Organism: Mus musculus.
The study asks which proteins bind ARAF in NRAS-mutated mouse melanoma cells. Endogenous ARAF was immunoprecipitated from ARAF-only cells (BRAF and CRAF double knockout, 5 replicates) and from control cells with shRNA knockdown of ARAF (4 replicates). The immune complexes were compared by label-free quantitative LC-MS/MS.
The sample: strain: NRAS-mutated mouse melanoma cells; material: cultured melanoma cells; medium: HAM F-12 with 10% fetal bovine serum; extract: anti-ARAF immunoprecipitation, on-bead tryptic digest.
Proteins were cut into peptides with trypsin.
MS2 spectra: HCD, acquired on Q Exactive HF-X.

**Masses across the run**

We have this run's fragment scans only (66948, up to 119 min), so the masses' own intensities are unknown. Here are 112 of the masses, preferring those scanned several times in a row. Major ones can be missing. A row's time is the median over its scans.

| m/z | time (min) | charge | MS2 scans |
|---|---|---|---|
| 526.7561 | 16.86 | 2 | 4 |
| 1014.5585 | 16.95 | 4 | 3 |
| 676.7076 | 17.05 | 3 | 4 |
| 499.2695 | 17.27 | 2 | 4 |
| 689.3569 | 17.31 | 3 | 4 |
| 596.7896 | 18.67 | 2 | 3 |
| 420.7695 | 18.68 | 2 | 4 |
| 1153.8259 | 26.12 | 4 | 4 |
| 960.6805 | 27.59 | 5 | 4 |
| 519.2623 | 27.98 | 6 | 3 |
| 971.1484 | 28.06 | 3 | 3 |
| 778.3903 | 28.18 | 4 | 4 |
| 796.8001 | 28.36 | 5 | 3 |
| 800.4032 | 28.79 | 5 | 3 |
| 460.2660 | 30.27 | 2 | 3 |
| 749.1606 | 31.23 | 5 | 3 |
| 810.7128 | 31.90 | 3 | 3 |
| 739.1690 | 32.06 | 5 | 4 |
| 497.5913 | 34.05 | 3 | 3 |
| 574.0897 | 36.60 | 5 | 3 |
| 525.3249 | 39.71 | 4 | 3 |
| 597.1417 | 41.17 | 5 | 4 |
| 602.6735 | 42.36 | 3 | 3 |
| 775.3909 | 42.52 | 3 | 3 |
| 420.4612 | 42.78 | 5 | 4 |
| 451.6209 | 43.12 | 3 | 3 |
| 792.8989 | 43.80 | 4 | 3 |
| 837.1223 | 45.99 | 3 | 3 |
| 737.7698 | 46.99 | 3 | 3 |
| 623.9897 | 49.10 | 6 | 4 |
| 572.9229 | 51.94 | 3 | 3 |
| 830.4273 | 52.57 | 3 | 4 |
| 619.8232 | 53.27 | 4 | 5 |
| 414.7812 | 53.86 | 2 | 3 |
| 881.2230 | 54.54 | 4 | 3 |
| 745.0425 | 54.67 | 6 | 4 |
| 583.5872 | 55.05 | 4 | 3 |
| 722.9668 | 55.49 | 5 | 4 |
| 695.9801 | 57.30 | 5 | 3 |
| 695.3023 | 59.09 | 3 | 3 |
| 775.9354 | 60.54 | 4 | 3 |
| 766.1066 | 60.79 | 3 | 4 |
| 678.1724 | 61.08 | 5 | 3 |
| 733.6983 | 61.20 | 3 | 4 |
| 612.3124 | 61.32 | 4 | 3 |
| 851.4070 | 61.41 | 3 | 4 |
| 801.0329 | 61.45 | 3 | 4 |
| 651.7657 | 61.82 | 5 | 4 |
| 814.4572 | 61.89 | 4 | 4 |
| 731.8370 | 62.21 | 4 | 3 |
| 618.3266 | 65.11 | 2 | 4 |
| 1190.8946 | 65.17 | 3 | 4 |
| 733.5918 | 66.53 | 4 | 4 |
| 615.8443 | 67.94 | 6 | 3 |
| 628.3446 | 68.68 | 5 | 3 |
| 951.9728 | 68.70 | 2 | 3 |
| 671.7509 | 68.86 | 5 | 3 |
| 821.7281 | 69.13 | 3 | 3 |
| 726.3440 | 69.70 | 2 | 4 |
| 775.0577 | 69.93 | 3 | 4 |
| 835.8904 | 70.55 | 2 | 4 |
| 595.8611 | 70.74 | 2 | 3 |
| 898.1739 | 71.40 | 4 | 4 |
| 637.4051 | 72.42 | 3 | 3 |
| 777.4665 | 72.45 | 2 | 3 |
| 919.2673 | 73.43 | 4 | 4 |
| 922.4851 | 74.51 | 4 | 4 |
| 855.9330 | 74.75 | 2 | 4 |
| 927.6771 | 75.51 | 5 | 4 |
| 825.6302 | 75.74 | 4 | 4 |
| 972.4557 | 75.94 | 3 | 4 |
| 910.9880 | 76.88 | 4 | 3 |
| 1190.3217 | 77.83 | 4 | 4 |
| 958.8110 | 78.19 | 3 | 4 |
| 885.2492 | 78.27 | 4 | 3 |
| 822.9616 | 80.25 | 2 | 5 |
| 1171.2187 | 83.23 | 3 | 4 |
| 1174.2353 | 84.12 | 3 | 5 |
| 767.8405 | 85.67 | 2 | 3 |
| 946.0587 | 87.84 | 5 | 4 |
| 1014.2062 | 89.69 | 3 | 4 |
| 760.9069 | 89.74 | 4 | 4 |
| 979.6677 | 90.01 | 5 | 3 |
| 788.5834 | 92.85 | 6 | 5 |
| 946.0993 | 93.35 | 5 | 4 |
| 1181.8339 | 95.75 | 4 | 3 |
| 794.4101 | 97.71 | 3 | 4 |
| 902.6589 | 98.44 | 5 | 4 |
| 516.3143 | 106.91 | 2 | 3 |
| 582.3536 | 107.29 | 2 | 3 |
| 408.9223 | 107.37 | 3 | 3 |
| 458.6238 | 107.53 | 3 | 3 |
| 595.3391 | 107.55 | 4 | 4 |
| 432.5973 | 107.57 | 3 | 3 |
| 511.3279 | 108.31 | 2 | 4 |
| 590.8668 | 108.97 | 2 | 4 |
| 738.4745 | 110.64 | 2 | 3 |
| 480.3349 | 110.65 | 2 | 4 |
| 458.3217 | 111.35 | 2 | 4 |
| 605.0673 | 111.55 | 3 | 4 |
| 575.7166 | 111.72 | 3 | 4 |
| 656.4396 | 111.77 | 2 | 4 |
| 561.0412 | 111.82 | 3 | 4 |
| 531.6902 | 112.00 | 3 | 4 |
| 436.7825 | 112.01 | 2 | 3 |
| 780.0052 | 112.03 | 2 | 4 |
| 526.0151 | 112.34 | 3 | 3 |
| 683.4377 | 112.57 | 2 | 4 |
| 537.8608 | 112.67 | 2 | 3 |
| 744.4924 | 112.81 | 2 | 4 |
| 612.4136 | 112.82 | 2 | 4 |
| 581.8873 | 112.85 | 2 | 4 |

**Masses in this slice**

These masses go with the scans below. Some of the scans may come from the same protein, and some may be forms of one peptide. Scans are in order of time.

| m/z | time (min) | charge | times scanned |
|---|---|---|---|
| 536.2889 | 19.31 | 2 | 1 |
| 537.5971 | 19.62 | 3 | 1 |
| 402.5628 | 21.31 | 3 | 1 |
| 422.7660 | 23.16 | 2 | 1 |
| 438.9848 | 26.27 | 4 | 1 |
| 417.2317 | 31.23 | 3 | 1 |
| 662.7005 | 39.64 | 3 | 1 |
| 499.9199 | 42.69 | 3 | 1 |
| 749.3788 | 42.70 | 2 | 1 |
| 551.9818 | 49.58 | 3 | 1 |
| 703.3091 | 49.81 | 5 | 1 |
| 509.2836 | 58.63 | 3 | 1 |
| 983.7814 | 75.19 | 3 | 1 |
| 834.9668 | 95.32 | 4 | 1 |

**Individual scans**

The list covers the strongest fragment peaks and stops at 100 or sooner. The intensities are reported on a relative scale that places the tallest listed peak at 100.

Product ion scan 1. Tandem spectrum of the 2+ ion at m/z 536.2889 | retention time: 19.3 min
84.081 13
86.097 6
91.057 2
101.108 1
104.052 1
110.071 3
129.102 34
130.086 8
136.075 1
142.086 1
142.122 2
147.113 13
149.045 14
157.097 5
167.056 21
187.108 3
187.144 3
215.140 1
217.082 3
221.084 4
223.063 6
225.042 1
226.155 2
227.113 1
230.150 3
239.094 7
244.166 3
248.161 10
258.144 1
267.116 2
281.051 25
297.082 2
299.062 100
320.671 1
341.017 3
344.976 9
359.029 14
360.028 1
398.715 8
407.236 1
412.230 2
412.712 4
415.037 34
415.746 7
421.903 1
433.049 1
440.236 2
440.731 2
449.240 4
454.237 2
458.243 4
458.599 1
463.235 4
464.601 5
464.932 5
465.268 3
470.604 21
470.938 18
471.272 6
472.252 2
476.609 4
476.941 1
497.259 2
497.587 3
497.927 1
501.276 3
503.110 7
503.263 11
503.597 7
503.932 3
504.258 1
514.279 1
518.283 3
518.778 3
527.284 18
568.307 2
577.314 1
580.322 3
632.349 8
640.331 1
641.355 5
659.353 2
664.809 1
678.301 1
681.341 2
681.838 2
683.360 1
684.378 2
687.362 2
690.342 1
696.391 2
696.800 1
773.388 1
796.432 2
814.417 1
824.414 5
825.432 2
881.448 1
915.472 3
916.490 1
What it could be: {"GVTSRWHTK": 0.99}
Protein: Large ribosomal subunit protein uL3 (Rpl3, P27659) (or a close relative)
Ions assigned:
K-NH3 immonium 84.081
K immonium 101.108
H immonium 110.071
a2 129.102
y1-NH3 130.086
y1 147.113
b2 157.097
a3 230.150
y2 248.161
b3 258.144
y6-H2O^2+ 398.715
b7^2+ 412.712
y7-H2O^2+ 449.240
y7^2+ 458.243
b8^2+ 463.235
b5 501.276
parent-H2O^2+ 527.284
b6 687.362
b7 824.414
y7 915.472

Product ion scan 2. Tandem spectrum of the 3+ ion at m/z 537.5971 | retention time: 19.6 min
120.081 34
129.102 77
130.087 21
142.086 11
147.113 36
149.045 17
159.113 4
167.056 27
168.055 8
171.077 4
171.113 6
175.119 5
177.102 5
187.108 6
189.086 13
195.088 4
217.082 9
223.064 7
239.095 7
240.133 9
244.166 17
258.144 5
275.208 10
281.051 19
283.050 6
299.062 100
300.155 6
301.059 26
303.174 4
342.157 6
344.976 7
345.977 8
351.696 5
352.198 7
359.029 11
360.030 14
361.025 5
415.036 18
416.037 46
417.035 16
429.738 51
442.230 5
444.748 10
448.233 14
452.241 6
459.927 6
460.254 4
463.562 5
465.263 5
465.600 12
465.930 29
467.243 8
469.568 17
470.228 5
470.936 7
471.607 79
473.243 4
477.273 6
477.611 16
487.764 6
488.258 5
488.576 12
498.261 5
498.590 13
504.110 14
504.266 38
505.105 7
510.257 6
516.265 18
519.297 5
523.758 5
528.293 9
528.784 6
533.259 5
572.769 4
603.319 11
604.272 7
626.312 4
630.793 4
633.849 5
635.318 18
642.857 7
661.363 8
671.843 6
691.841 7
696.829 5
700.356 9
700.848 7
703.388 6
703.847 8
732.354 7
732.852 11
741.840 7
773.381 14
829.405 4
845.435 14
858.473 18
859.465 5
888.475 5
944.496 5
What it could be: {"FGHGRFQTM(+15.99)EEKK": 0.90}
Protein: Large ribosomal subunit protein uL3 (Rpl3, P27659)
Ions assigned:
F immonium 120.081
y1-H2O 129.102
y1-NH3 130.087
y1 147.113
a2 177.102
y4-H2O^2+ 258.144
y2 275.208
b3 342.157
y11^3+ 469.568
y12^3+ 488.576
y4-NH3 516.265
y10-CH4SO^2+ 603.319
b10^2+ 604.272
y10-H2O^2+ 626.312
y10^2+ 635.318
y11-CH4SO^2+ 671.843
y12-CH4SO^2+ 700.356
y11^2+ 703.847
y12^2+ 732.354
y12^2+ isotope 732.852
y7-CH4SO 845.435

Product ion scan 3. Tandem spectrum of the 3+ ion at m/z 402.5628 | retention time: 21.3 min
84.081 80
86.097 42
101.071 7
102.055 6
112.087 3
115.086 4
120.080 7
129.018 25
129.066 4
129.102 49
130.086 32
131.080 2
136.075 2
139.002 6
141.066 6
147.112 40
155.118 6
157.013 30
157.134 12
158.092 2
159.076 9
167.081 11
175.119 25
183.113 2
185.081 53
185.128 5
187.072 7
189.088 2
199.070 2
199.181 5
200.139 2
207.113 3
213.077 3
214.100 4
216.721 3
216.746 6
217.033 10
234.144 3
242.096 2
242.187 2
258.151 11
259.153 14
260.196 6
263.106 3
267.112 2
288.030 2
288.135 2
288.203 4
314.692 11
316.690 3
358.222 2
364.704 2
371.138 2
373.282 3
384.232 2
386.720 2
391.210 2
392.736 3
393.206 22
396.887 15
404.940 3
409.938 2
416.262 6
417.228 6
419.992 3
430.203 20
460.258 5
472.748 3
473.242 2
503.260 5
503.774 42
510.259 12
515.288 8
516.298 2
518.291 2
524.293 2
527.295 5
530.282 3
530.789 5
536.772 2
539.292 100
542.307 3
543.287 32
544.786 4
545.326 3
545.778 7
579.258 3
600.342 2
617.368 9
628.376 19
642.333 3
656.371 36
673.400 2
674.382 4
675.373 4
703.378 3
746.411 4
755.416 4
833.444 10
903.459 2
What it could be: {"KASFLRAQER": 0.99}
Protein: Large ribosomal subunit protein uL18 (Rpl5, P47962)
Ions assigned:
K-NH3 immonium 84.081
L/I immonium 86.097
Q immonium 101.071
E immonium 102.055
R-NH3 immonium 112.087
F immonium 120.080
y1-NH3 158.092
y1 175.119
b2-NH3 183.113
b2 200.139
y6^2+ 386.720
parent-NH3^3+ 396.887
y7^2+ 460.258
y4 503.260
y8^2+ 503.774
y9-H2O^2+ 530.282
y9^2+ 539.292
y5-NH3 642.333
y6-NH3 755.416

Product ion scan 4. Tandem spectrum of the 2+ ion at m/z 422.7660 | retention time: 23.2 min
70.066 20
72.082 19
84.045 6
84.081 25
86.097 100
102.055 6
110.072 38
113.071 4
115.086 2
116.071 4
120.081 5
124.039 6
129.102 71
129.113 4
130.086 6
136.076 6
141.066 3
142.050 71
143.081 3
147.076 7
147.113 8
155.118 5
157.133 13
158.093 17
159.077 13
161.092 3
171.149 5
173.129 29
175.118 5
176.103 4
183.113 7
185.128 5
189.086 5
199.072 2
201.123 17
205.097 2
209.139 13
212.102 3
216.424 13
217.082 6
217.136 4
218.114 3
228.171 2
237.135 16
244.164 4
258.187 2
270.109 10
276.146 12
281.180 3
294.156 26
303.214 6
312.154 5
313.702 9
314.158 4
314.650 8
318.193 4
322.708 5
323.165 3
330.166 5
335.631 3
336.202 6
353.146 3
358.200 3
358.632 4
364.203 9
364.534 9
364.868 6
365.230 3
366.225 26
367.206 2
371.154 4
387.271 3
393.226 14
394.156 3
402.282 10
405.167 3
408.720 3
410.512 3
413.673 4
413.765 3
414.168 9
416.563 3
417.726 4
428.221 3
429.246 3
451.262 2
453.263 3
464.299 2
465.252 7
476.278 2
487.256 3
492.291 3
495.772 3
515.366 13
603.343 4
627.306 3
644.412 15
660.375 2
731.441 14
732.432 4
What it could be: {"LSELVRK": 0.99}
Protein: Transcription factor A, mitochondrial (Tfam, P40630)
Ions assigned:
V immonium 72.082
E-H2O immonium 84.045
K-NH3 immonium 84.081
L/I immonium 86.097
E immonium 102.055
y1-H2O 129.102
R immonium 129.113
y1-NH3 130.086
y1 147.113
a2 173.129
b2-H2O 183.113
b2 201.123
y4^2+ 258.187
y2 303.214
b3-H2O 312.154
y5-H2O^2+ 313.702
y5^2+ 322.708
b3 330.166
y6^2+ 366.225
y3 402.282
parent-H2O^2+ 413.765
y4 515.366
y5 644.412
y6 731.441

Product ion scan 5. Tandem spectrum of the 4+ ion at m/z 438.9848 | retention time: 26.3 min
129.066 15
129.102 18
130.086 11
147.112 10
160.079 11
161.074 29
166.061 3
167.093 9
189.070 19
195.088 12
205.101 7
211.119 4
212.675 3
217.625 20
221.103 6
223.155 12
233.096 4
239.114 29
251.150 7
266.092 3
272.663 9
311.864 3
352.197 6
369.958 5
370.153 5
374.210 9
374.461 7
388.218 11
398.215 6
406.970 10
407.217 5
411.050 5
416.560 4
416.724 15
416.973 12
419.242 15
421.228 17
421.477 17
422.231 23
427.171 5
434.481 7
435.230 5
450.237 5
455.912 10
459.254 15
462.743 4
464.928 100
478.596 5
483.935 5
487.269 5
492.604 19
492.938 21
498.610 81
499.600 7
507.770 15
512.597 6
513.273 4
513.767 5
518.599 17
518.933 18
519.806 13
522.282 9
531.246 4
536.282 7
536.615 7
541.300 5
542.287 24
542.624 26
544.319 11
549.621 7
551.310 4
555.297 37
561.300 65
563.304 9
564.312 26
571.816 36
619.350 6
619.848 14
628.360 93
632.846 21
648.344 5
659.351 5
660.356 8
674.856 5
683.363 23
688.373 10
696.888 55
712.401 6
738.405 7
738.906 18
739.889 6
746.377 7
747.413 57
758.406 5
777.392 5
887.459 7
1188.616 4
What it could be: {"AGMTHIVREVDRPGSK": 0.99}
Protein: Large ribosomal subunit protein uL3 (Rpl3, P27659)
Ions assigned:
b2 129.066
y1-H2O 129.102
y1-NH3 130.086
y1 147.112
int GM-CO 161.074
int GM 189.070
int MT-CO 205.101
int TH-CO 211.119
int TH-H2O 221.103
int HI-CO 223.155
int MT 233.096
int TH 239.114
int HI 251.150
y5^2+ 272.663
int THI 352.197
int MTH 370.153
y13^4+ 374.210
y13^4+ isotope 374.461
y4 388.218
int RPGS 398.215
y14^4+ 406.970
y14^4+ isotope 407.217
y11^3+ 419.242
y15^4+ 421.228
y15^4+ isotope 421.477
parent-H2O^4+ 434.481
y8-H2O^2+ 435.230
b12^3+ 455.912
y12^3+ 464.928
y13^3+ 498.610
y9-H2O^2+ 513.273
y9-NH3^2+ 513.767
y9^2+ 522.282
b15^3+ 536.282
b15^3+ isotope 536.615
y14^3+ 542.287
y14^3+ isotope 542.624
y5 544.319
y15^3+ 561.300
y10-NH3^2+ 563.304
y10^2+ 571.816
y11-H2O^2+ 619.350
y11-NH3^2+ 619.848
y11^2+ 628.360
y6 659.351
b12^2+ 683.363
y12-NH3^2+ 688.373
y12^2+ 696.888
y13-H2O^2+ 738.405
y13-NH3^2+ 738.906
y13^2+ 747.413
y7 758.406
y8 887.459

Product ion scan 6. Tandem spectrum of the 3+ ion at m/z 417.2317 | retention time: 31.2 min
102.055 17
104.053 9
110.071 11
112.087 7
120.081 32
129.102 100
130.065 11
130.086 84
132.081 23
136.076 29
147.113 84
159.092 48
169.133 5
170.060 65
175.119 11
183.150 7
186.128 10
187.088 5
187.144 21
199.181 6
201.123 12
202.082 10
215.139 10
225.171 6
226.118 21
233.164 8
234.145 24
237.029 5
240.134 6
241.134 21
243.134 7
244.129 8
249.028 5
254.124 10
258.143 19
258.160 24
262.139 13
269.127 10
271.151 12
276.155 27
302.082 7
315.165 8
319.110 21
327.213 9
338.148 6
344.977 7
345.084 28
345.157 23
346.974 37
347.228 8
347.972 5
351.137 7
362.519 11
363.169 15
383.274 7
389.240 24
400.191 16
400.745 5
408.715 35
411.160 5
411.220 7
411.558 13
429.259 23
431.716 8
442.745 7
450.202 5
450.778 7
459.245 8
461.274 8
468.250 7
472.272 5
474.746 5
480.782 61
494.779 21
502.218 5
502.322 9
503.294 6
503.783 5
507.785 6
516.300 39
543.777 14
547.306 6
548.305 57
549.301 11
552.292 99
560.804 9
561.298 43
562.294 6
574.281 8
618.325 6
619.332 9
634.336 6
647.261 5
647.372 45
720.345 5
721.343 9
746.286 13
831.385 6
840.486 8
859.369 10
What it could be: {"RLLNRFGMDK": 0.99}
Protein: Large ribosomal subunit protein uL18 (Rpl5, P47962)
Ions assigned:
M immonium 104.053
R-NH3 immonium 112.087
F immonium 120.081
y1-H2O 129.102
y1-NH3 130.086
y1 147.113
y2-H2O 244.129
y2 262.139
b5^2+ 327.213
b3 383.274
b6^2+ 400.745
parent-NH3^3+ 411.558
b7^2+ 429.259
y4 450.202
b8^2+ 494.779
b9-NH3^2+ 543.777
b9^2+ 552.292
b7-NH3 840.486

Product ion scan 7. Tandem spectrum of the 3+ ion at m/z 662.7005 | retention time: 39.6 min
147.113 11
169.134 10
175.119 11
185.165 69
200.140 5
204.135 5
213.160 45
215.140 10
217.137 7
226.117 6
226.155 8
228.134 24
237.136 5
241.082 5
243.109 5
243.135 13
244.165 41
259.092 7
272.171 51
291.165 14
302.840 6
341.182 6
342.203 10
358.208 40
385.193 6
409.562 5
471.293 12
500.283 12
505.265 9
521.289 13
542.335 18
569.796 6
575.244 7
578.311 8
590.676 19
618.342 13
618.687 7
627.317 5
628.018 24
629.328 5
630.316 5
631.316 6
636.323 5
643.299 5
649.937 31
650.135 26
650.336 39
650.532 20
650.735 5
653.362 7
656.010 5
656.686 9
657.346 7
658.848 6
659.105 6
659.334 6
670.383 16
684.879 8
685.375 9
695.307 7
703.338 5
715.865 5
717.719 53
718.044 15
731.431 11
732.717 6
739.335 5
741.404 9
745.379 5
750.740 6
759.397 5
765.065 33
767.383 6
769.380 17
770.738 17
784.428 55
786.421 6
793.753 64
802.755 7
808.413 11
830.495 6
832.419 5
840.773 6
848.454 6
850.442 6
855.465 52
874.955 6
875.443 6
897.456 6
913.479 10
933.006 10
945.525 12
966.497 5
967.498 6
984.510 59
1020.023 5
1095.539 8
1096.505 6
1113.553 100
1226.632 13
What it could be: {"TDSRDKPLKDVIIVDSGK": 0.90}
Protein: Peptidyl-prolyl cis-trans isomerase B (Ppib, P24369)
Ions assigned:
y1 147.113
y2 204.135
y3 291.165
y5 505.265
b9^2+ 521.289
b10-H2O^2+ 569.796
b5 575.244
y16^3+ 590.676
y6 618.342
b12^2+ 684.879
b12^2+ isotope 685.375
b6 703.338
y7 731.431
y8 830.495
b8 913.479
y9 945.525

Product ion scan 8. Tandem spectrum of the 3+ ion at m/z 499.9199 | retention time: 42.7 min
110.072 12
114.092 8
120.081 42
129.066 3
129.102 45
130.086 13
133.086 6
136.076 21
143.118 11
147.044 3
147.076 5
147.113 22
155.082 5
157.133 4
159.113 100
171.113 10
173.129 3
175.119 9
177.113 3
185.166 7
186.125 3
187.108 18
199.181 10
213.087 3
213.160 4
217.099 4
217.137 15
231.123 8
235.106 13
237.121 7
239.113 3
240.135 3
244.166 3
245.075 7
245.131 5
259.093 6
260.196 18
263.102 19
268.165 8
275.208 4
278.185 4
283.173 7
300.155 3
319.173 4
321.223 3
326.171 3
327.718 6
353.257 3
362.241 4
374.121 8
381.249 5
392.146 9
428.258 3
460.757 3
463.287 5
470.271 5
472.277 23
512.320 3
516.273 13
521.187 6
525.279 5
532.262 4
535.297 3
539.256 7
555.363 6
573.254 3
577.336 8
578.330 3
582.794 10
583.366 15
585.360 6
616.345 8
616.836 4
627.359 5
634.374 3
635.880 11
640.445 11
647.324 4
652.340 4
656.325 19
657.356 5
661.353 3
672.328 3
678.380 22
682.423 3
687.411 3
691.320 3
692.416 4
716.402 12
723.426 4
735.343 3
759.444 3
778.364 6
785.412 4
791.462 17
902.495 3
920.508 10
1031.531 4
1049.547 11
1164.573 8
What it could be: {"SVFDEELTNTSKK": 0.99}
Protein: Probable ATP-dependent RNA helicase DDX27 (Ddx27, Q921N6)
Ions assigned:
F immonium 120.081
y1-H2O 129.102
y1-NH3 130.086
y1 147.113
a2 159.113
b2 187.108
y2 275.208
y3 362.241
int DEE 374.121
int FDE 392.146
y8^2+ 460.757
y4 463.287
y9-H2O^2+ 516.273
int FDEE 521.187
y9^2+ 525.279
y5 577.336
y10^2+ 582.794
y11-H2O^2+ 647.324
y11^2+ 656.325
y6-NH3 661.353
y6 678.380
y7 791.462
y8-H2O 902.495
y8 920.508
y9-H2O 1031.531
y9 1049.547
y10 1164.573

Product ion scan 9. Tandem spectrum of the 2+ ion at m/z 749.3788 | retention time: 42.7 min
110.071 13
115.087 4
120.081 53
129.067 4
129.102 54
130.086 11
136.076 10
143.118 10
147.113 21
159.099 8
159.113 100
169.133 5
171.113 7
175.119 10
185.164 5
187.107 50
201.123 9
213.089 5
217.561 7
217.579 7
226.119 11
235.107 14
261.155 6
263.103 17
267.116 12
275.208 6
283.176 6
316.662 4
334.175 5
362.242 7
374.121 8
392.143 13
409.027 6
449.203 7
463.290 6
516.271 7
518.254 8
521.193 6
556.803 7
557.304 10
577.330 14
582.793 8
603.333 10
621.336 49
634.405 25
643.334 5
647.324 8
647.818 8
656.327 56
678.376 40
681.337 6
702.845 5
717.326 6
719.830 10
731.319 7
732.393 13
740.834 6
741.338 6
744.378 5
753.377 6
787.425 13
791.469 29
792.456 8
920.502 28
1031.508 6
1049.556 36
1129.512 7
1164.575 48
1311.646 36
Same neutral mass as scan 8, at another charge and at about the same time. Shared peaks include scan 8's y5, y6, y7, y8, y9, y10, y10^2+ and y11^2+.
What it could be: {"SVFDEELTNTSKK": 0.99}
Protein: Probable ATP-dependent RNA helicase DDX27 (Ddx27, Q921N6)
Ions assigned:
F immonium 120.081
y1-H2O 129.102
y1-NH3 130.086
y1 147.113
a2 159.113
b2 187.107
int FD-CO 235.107
int FD 263.103
y2 275.208
b3 334.175
y3 362.242
int DEE 374.121
int FDE 392.143
b4 449.203
y4 463.290
y9-H2O^2+ 516.271
y5 577.330
y10^2+ 582.793
y11-H2O^2+ 647.324
y11-NH3^2+ 647.818
y11^2+ 656.327
y6 678.376
y7 791.469
y8 920.502
y9 1049.556
y10 1164.575
y11 1311.646

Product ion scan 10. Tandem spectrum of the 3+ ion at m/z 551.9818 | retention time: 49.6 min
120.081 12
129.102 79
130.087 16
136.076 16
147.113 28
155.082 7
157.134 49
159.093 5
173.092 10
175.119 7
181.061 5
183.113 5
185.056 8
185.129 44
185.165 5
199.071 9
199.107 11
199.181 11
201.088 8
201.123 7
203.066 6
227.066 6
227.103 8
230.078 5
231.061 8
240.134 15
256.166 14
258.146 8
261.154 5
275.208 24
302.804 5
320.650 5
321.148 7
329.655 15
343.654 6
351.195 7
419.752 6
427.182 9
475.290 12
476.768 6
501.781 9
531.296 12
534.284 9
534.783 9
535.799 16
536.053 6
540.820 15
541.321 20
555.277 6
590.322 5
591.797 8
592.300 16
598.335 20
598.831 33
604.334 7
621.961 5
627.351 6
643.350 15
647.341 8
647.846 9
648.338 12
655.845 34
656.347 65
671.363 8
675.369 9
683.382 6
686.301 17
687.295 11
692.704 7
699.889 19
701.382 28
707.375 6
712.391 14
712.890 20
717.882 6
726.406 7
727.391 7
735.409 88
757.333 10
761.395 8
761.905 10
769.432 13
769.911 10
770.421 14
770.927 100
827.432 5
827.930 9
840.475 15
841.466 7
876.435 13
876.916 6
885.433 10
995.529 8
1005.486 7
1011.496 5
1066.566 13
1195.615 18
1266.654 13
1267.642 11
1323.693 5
What it could be: {"IAALWRELPEAEKK": 0.99}
Protein: Transcription factor A, mitochondrial (Tfam, P40630)
Ions assigned:
y1-H2O 129.102
y1-NH3 130.087
y1 147.113
a2 157.134
W immonium 159.093
b2 185.129
b3 256.166
y2 275.208
y6^2+ 351.195
int PEAE 427.182
y4 475.290
int PEAEK 555.277
b10^2+ 590.322
y5 604.334
y10^2+ 643.350
y11^2+ 699.889
y6 701.382
y12-H2O^2+ 726.406
y12^2+ 735.409
y13^2+ 770.927
b7 840.475

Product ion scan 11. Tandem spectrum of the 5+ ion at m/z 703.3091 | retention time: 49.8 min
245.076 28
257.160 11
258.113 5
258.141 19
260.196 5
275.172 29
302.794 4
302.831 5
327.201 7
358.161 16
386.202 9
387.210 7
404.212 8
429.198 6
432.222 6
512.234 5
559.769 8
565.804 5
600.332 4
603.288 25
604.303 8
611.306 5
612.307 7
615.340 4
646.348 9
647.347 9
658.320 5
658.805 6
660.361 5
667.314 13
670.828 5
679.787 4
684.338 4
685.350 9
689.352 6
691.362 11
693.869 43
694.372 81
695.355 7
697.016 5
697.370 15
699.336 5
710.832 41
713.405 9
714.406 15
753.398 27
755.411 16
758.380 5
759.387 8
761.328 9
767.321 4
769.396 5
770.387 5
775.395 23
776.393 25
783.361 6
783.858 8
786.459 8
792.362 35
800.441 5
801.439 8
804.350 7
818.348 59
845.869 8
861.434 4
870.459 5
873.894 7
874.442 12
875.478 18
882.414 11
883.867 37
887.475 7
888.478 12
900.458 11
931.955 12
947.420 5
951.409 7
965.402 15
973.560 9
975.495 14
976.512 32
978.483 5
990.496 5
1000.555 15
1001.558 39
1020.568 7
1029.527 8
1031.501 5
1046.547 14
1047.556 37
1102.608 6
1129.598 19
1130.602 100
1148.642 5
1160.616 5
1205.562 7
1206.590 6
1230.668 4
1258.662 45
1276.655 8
What it could be: {"KFVEGVDSDYHDENMYYSQSSMFPHRSEK": 0.90}
Protein: CCR4-NOT transcription complex subunit 2 (Cnot2, Q8C5L3)
Ions assigned:
y2-H2O 258.141
y9^2+ 559.769
y10^2+ 603.288
y11-H2O^2+ 658.320
y11-NH3^2+ 658.805
b6 660.361
y11^2+ 667.314
y12^2+ 710.832
y6 753.398
b7-NH3 758.380
b13^2+ 761.328
b7 775.395
y13-H2O^2+ 783.361
y13-NH3^2+ 783.858
y13^2+ 792.362
b14^2+ 818.348
y14^2+ 873.894
b15^2+ 883.867
y7 900.458
b16^2+ 965.402
y8 1031.501
y10 1205.562
Another precursor seems to contribute: SAWRVISSIEQK [z=2] - y2 275.172, y3 404.212, y6 691.362, b6 713.405, b7 800.441, b8 887.475, b9 1000.555, b10 1129.598

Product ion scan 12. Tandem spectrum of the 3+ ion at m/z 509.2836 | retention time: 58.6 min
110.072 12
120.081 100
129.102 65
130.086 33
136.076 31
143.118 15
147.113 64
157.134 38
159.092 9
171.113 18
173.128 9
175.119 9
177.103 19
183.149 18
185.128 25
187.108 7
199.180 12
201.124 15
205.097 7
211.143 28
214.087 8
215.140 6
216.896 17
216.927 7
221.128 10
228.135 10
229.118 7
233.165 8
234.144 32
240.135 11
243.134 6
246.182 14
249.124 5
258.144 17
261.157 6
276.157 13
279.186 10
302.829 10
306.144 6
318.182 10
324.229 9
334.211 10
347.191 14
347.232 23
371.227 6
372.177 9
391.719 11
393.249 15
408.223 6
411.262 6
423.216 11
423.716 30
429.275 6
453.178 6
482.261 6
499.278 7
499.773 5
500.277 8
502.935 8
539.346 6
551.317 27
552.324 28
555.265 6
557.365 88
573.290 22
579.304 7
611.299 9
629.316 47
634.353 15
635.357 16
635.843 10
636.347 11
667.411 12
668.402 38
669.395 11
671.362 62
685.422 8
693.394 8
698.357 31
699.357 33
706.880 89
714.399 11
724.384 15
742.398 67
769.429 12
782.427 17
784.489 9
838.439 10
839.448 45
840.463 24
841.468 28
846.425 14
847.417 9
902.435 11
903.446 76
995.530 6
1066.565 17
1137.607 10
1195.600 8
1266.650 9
Against scan 10, this peptide measures about 128.09 Da lighter. The peaks in common include scan 10's b2, b7 and y1. Moved by the same mass, divided by the ion's charge: that scan's y4 to 347.191 (y3 here), y6 to 573.290 (y5 here), y10^2+ to 579.304 (y9^2+ here), y11^2+ to 635.843 (y10^2+ here), y12^2+ to 671.362 (y11^2+ here).
What it could be: {"IAALWRELPEAEK": 0.99}
Protein: Transcription factor A, mitochondrial (Tfam, P40630)
Ions assigned:
y1-H2O 129.102
y1-NH3 130.086
y1 147.113
a2 157.134
W immonium 159.092
b2 185.128
y2-H2O 258.144
y2 276.157
y3 347.191
y5 573.290
y9^2+ 579.304
y10^2+ 635.843
y10^2+ isotope 636.347
y11^2+ 671.362
y12-NH3^2+ 698.357
y12^2+ 706.880
b7 840.463
Another precursor seems to contribute: KELEEIVQPIISK [z=3] - y2 234.144, b3 371.227, y5 557.365, b5 629.316, y6 685.422, b6 742.398, y7 784.489, b7 841.468

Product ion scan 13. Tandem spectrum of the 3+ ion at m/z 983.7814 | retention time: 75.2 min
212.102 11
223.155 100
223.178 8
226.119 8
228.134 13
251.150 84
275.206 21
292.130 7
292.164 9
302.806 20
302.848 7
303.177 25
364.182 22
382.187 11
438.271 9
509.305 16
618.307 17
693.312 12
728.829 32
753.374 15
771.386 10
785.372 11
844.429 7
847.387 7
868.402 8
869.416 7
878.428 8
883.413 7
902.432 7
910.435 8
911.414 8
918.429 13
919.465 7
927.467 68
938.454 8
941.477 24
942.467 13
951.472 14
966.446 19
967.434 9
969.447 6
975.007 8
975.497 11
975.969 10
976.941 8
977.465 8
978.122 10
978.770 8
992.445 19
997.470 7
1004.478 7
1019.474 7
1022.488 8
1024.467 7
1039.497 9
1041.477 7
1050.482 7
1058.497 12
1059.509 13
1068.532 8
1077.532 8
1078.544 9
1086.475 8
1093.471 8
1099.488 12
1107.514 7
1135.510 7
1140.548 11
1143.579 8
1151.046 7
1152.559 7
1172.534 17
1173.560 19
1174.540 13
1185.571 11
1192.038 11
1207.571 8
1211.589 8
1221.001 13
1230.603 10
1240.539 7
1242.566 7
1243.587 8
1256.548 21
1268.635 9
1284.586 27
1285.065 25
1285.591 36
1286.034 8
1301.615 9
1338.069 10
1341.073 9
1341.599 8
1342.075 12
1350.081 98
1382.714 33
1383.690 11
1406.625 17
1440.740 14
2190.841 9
What it could be: {"HIMGQNVADYMRYLMEEDEDAYKK": 0.90}
Protein: Large ribosomal subunit protein uL18 (Rpl5, P47962)
Ions assigned:
a2 223.155
b2 251.150
y2 275.206
b3-H2O 364.182
b3 382.187
y3 438.271
y4 509.305
y6 753.374
y7 868.402
a9 938.454
b9 966.446
b16^2+ 976.941
parent-NH3^3+ 978.122
y15^2+ 992.445
b17^2+ 1041.477
y19^2+ 1192.038
b20^2+ 1221.001
b21^2+ 1256.548
y21^2+ 1284.586
b22^2+ 1338.069
y22-H2O^2+ 1341.073
y22-NH3^2+ 1341.599
y22^2+ 1350.081
y23^2+ 1406.625

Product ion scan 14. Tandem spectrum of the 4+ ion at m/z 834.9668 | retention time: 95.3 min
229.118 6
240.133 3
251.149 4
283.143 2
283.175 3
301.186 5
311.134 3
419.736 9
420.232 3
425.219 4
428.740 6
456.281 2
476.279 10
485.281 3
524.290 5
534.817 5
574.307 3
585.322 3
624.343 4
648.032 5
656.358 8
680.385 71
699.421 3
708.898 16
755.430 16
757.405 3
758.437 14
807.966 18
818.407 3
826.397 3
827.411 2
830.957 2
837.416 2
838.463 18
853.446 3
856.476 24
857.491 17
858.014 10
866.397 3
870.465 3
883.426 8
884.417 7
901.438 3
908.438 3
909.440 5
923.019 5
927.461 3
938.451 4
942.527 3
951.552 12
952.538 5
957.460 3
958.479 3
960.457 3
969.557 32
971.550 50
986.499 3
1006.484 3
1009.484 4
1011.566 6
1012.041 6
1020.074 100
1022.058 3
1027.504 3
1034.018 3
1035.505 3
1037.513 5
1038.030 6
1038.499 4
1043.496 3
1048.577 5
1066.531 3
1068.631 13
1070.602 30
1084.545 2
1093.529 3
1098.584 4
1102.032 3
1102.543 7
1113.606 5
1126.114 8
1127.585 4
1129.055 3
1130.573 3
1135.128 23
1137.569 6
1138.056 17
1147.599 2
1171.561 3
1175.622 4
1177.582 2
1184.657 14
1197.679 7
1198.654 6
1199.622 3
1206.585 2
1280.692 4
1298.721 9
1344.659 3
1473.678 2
What it could be: {"KEVVEAVTIVETPPMVVVGIVGYVETPRGLR": 0.99}
Protein: Large ribosomal subunit protein uL3 (Rpl3, P27659)
Ions assigned:
int EV 229.118
b2-H2O 240.133
b8-H2O^2+ 419.736
b8-NH3^2+ 420.232
int PPMV 425.219
b8^2+ 428.740
b4 456.281
b9-H2O^2+ 476.279
b9^2+ 485.281
int PPMVV 524.290
b10^2+ 534.817
y10^2+ 574.307
b5 585.322
y18^3+ 648.032
b6 656.358
y12^2+ 680.385
y6 699.421
y13^2+ 708.898
b7 755.430
y14^2+ 758.437
y15^2+ 807.966
b8-H2O 838.463
b16-NH3^2+ 853.446
b8 856.476
y16^2+ 857.491
y17^2+ 923.019
b9-H2O 951.552
b9-NH3 952.538
b9 969.557
y18^2+ 971.550
y19-NH3^2+ 1011.566
y19^2+ 1020.074
b10 1068.631
y20^2+ 1070.602
y21-H2O^2+ 1126.114
y10-NH3 1130.573
y21^2+ 1135.128
y22^2+ 1184.657
b11 1197.679
b12-H2O 1280.692
b12 1298.721

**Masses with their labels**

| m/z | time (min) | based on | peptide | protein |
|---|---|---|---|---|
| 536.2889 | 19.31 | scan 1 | GVTSRWHTK | Rpl3 (or a close relative) |
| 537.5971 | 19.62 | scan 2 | FGHGRFQTM(+15.99)EEKK | Rpl3 |
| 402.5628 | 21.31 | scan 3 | KASFLRAQER | Rpl5 |
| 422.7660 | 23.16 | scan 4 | LSELVRK | Tfam |
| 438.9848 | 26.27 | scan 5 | AGMTHIVREVDRPGSK | Rpl3 |
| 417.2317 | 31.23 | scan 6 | RLLNRFGMDK | Rpl5 |
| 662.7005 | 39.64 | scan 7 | TDSRDKPLKDVIIVDSGK | Ppib |
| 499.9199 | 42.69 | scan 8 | SVFDEELTNTSKK | Ddx27 |
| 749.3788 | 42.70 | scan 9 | SVFDEELTNTSKK | Ddx27 |
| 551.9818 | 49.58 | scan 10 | IAALWRELPEAEKK | Tfam |
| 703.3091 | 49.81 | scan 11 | KFVEGVDSDYHDENMYYSQSSMFPHRSEK | Cnot2 |
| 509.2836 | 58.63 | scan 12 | IAALWRELPEAEK | Tfam |
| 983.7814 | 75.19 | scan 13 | HIMGQNVADYMRYLMEEDEDAYKK | Rpl5 |
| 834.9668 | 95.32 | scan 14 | KEVVEAVTIVETPPMVVVGIVGYVETPRGLR | Rpl3 |

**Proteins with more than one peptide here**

- Scans 1, 2, 5 and 14: 4 peptides of Large ribosomal subunit protein uL3 (Rpl3, P27659). These scans cover residues 51-66, 70-100, 230-238 and 374-386 of its 403 residues. 1 of the peptides could also come from a close relative.
- Scans 3, 6 and 13: 3 peptides of Large ribosomal subunit protein uL18 (Rpl5, P47962). These scans cover residues 108-117, 198-221 and 284-293 of its 297 residues.
- Scans 4, 10 and 12: 3 peptides of Transcription factor A, mitochondrial (Tfam, P40630). These scans cover residues 76-96 of its 243 residues.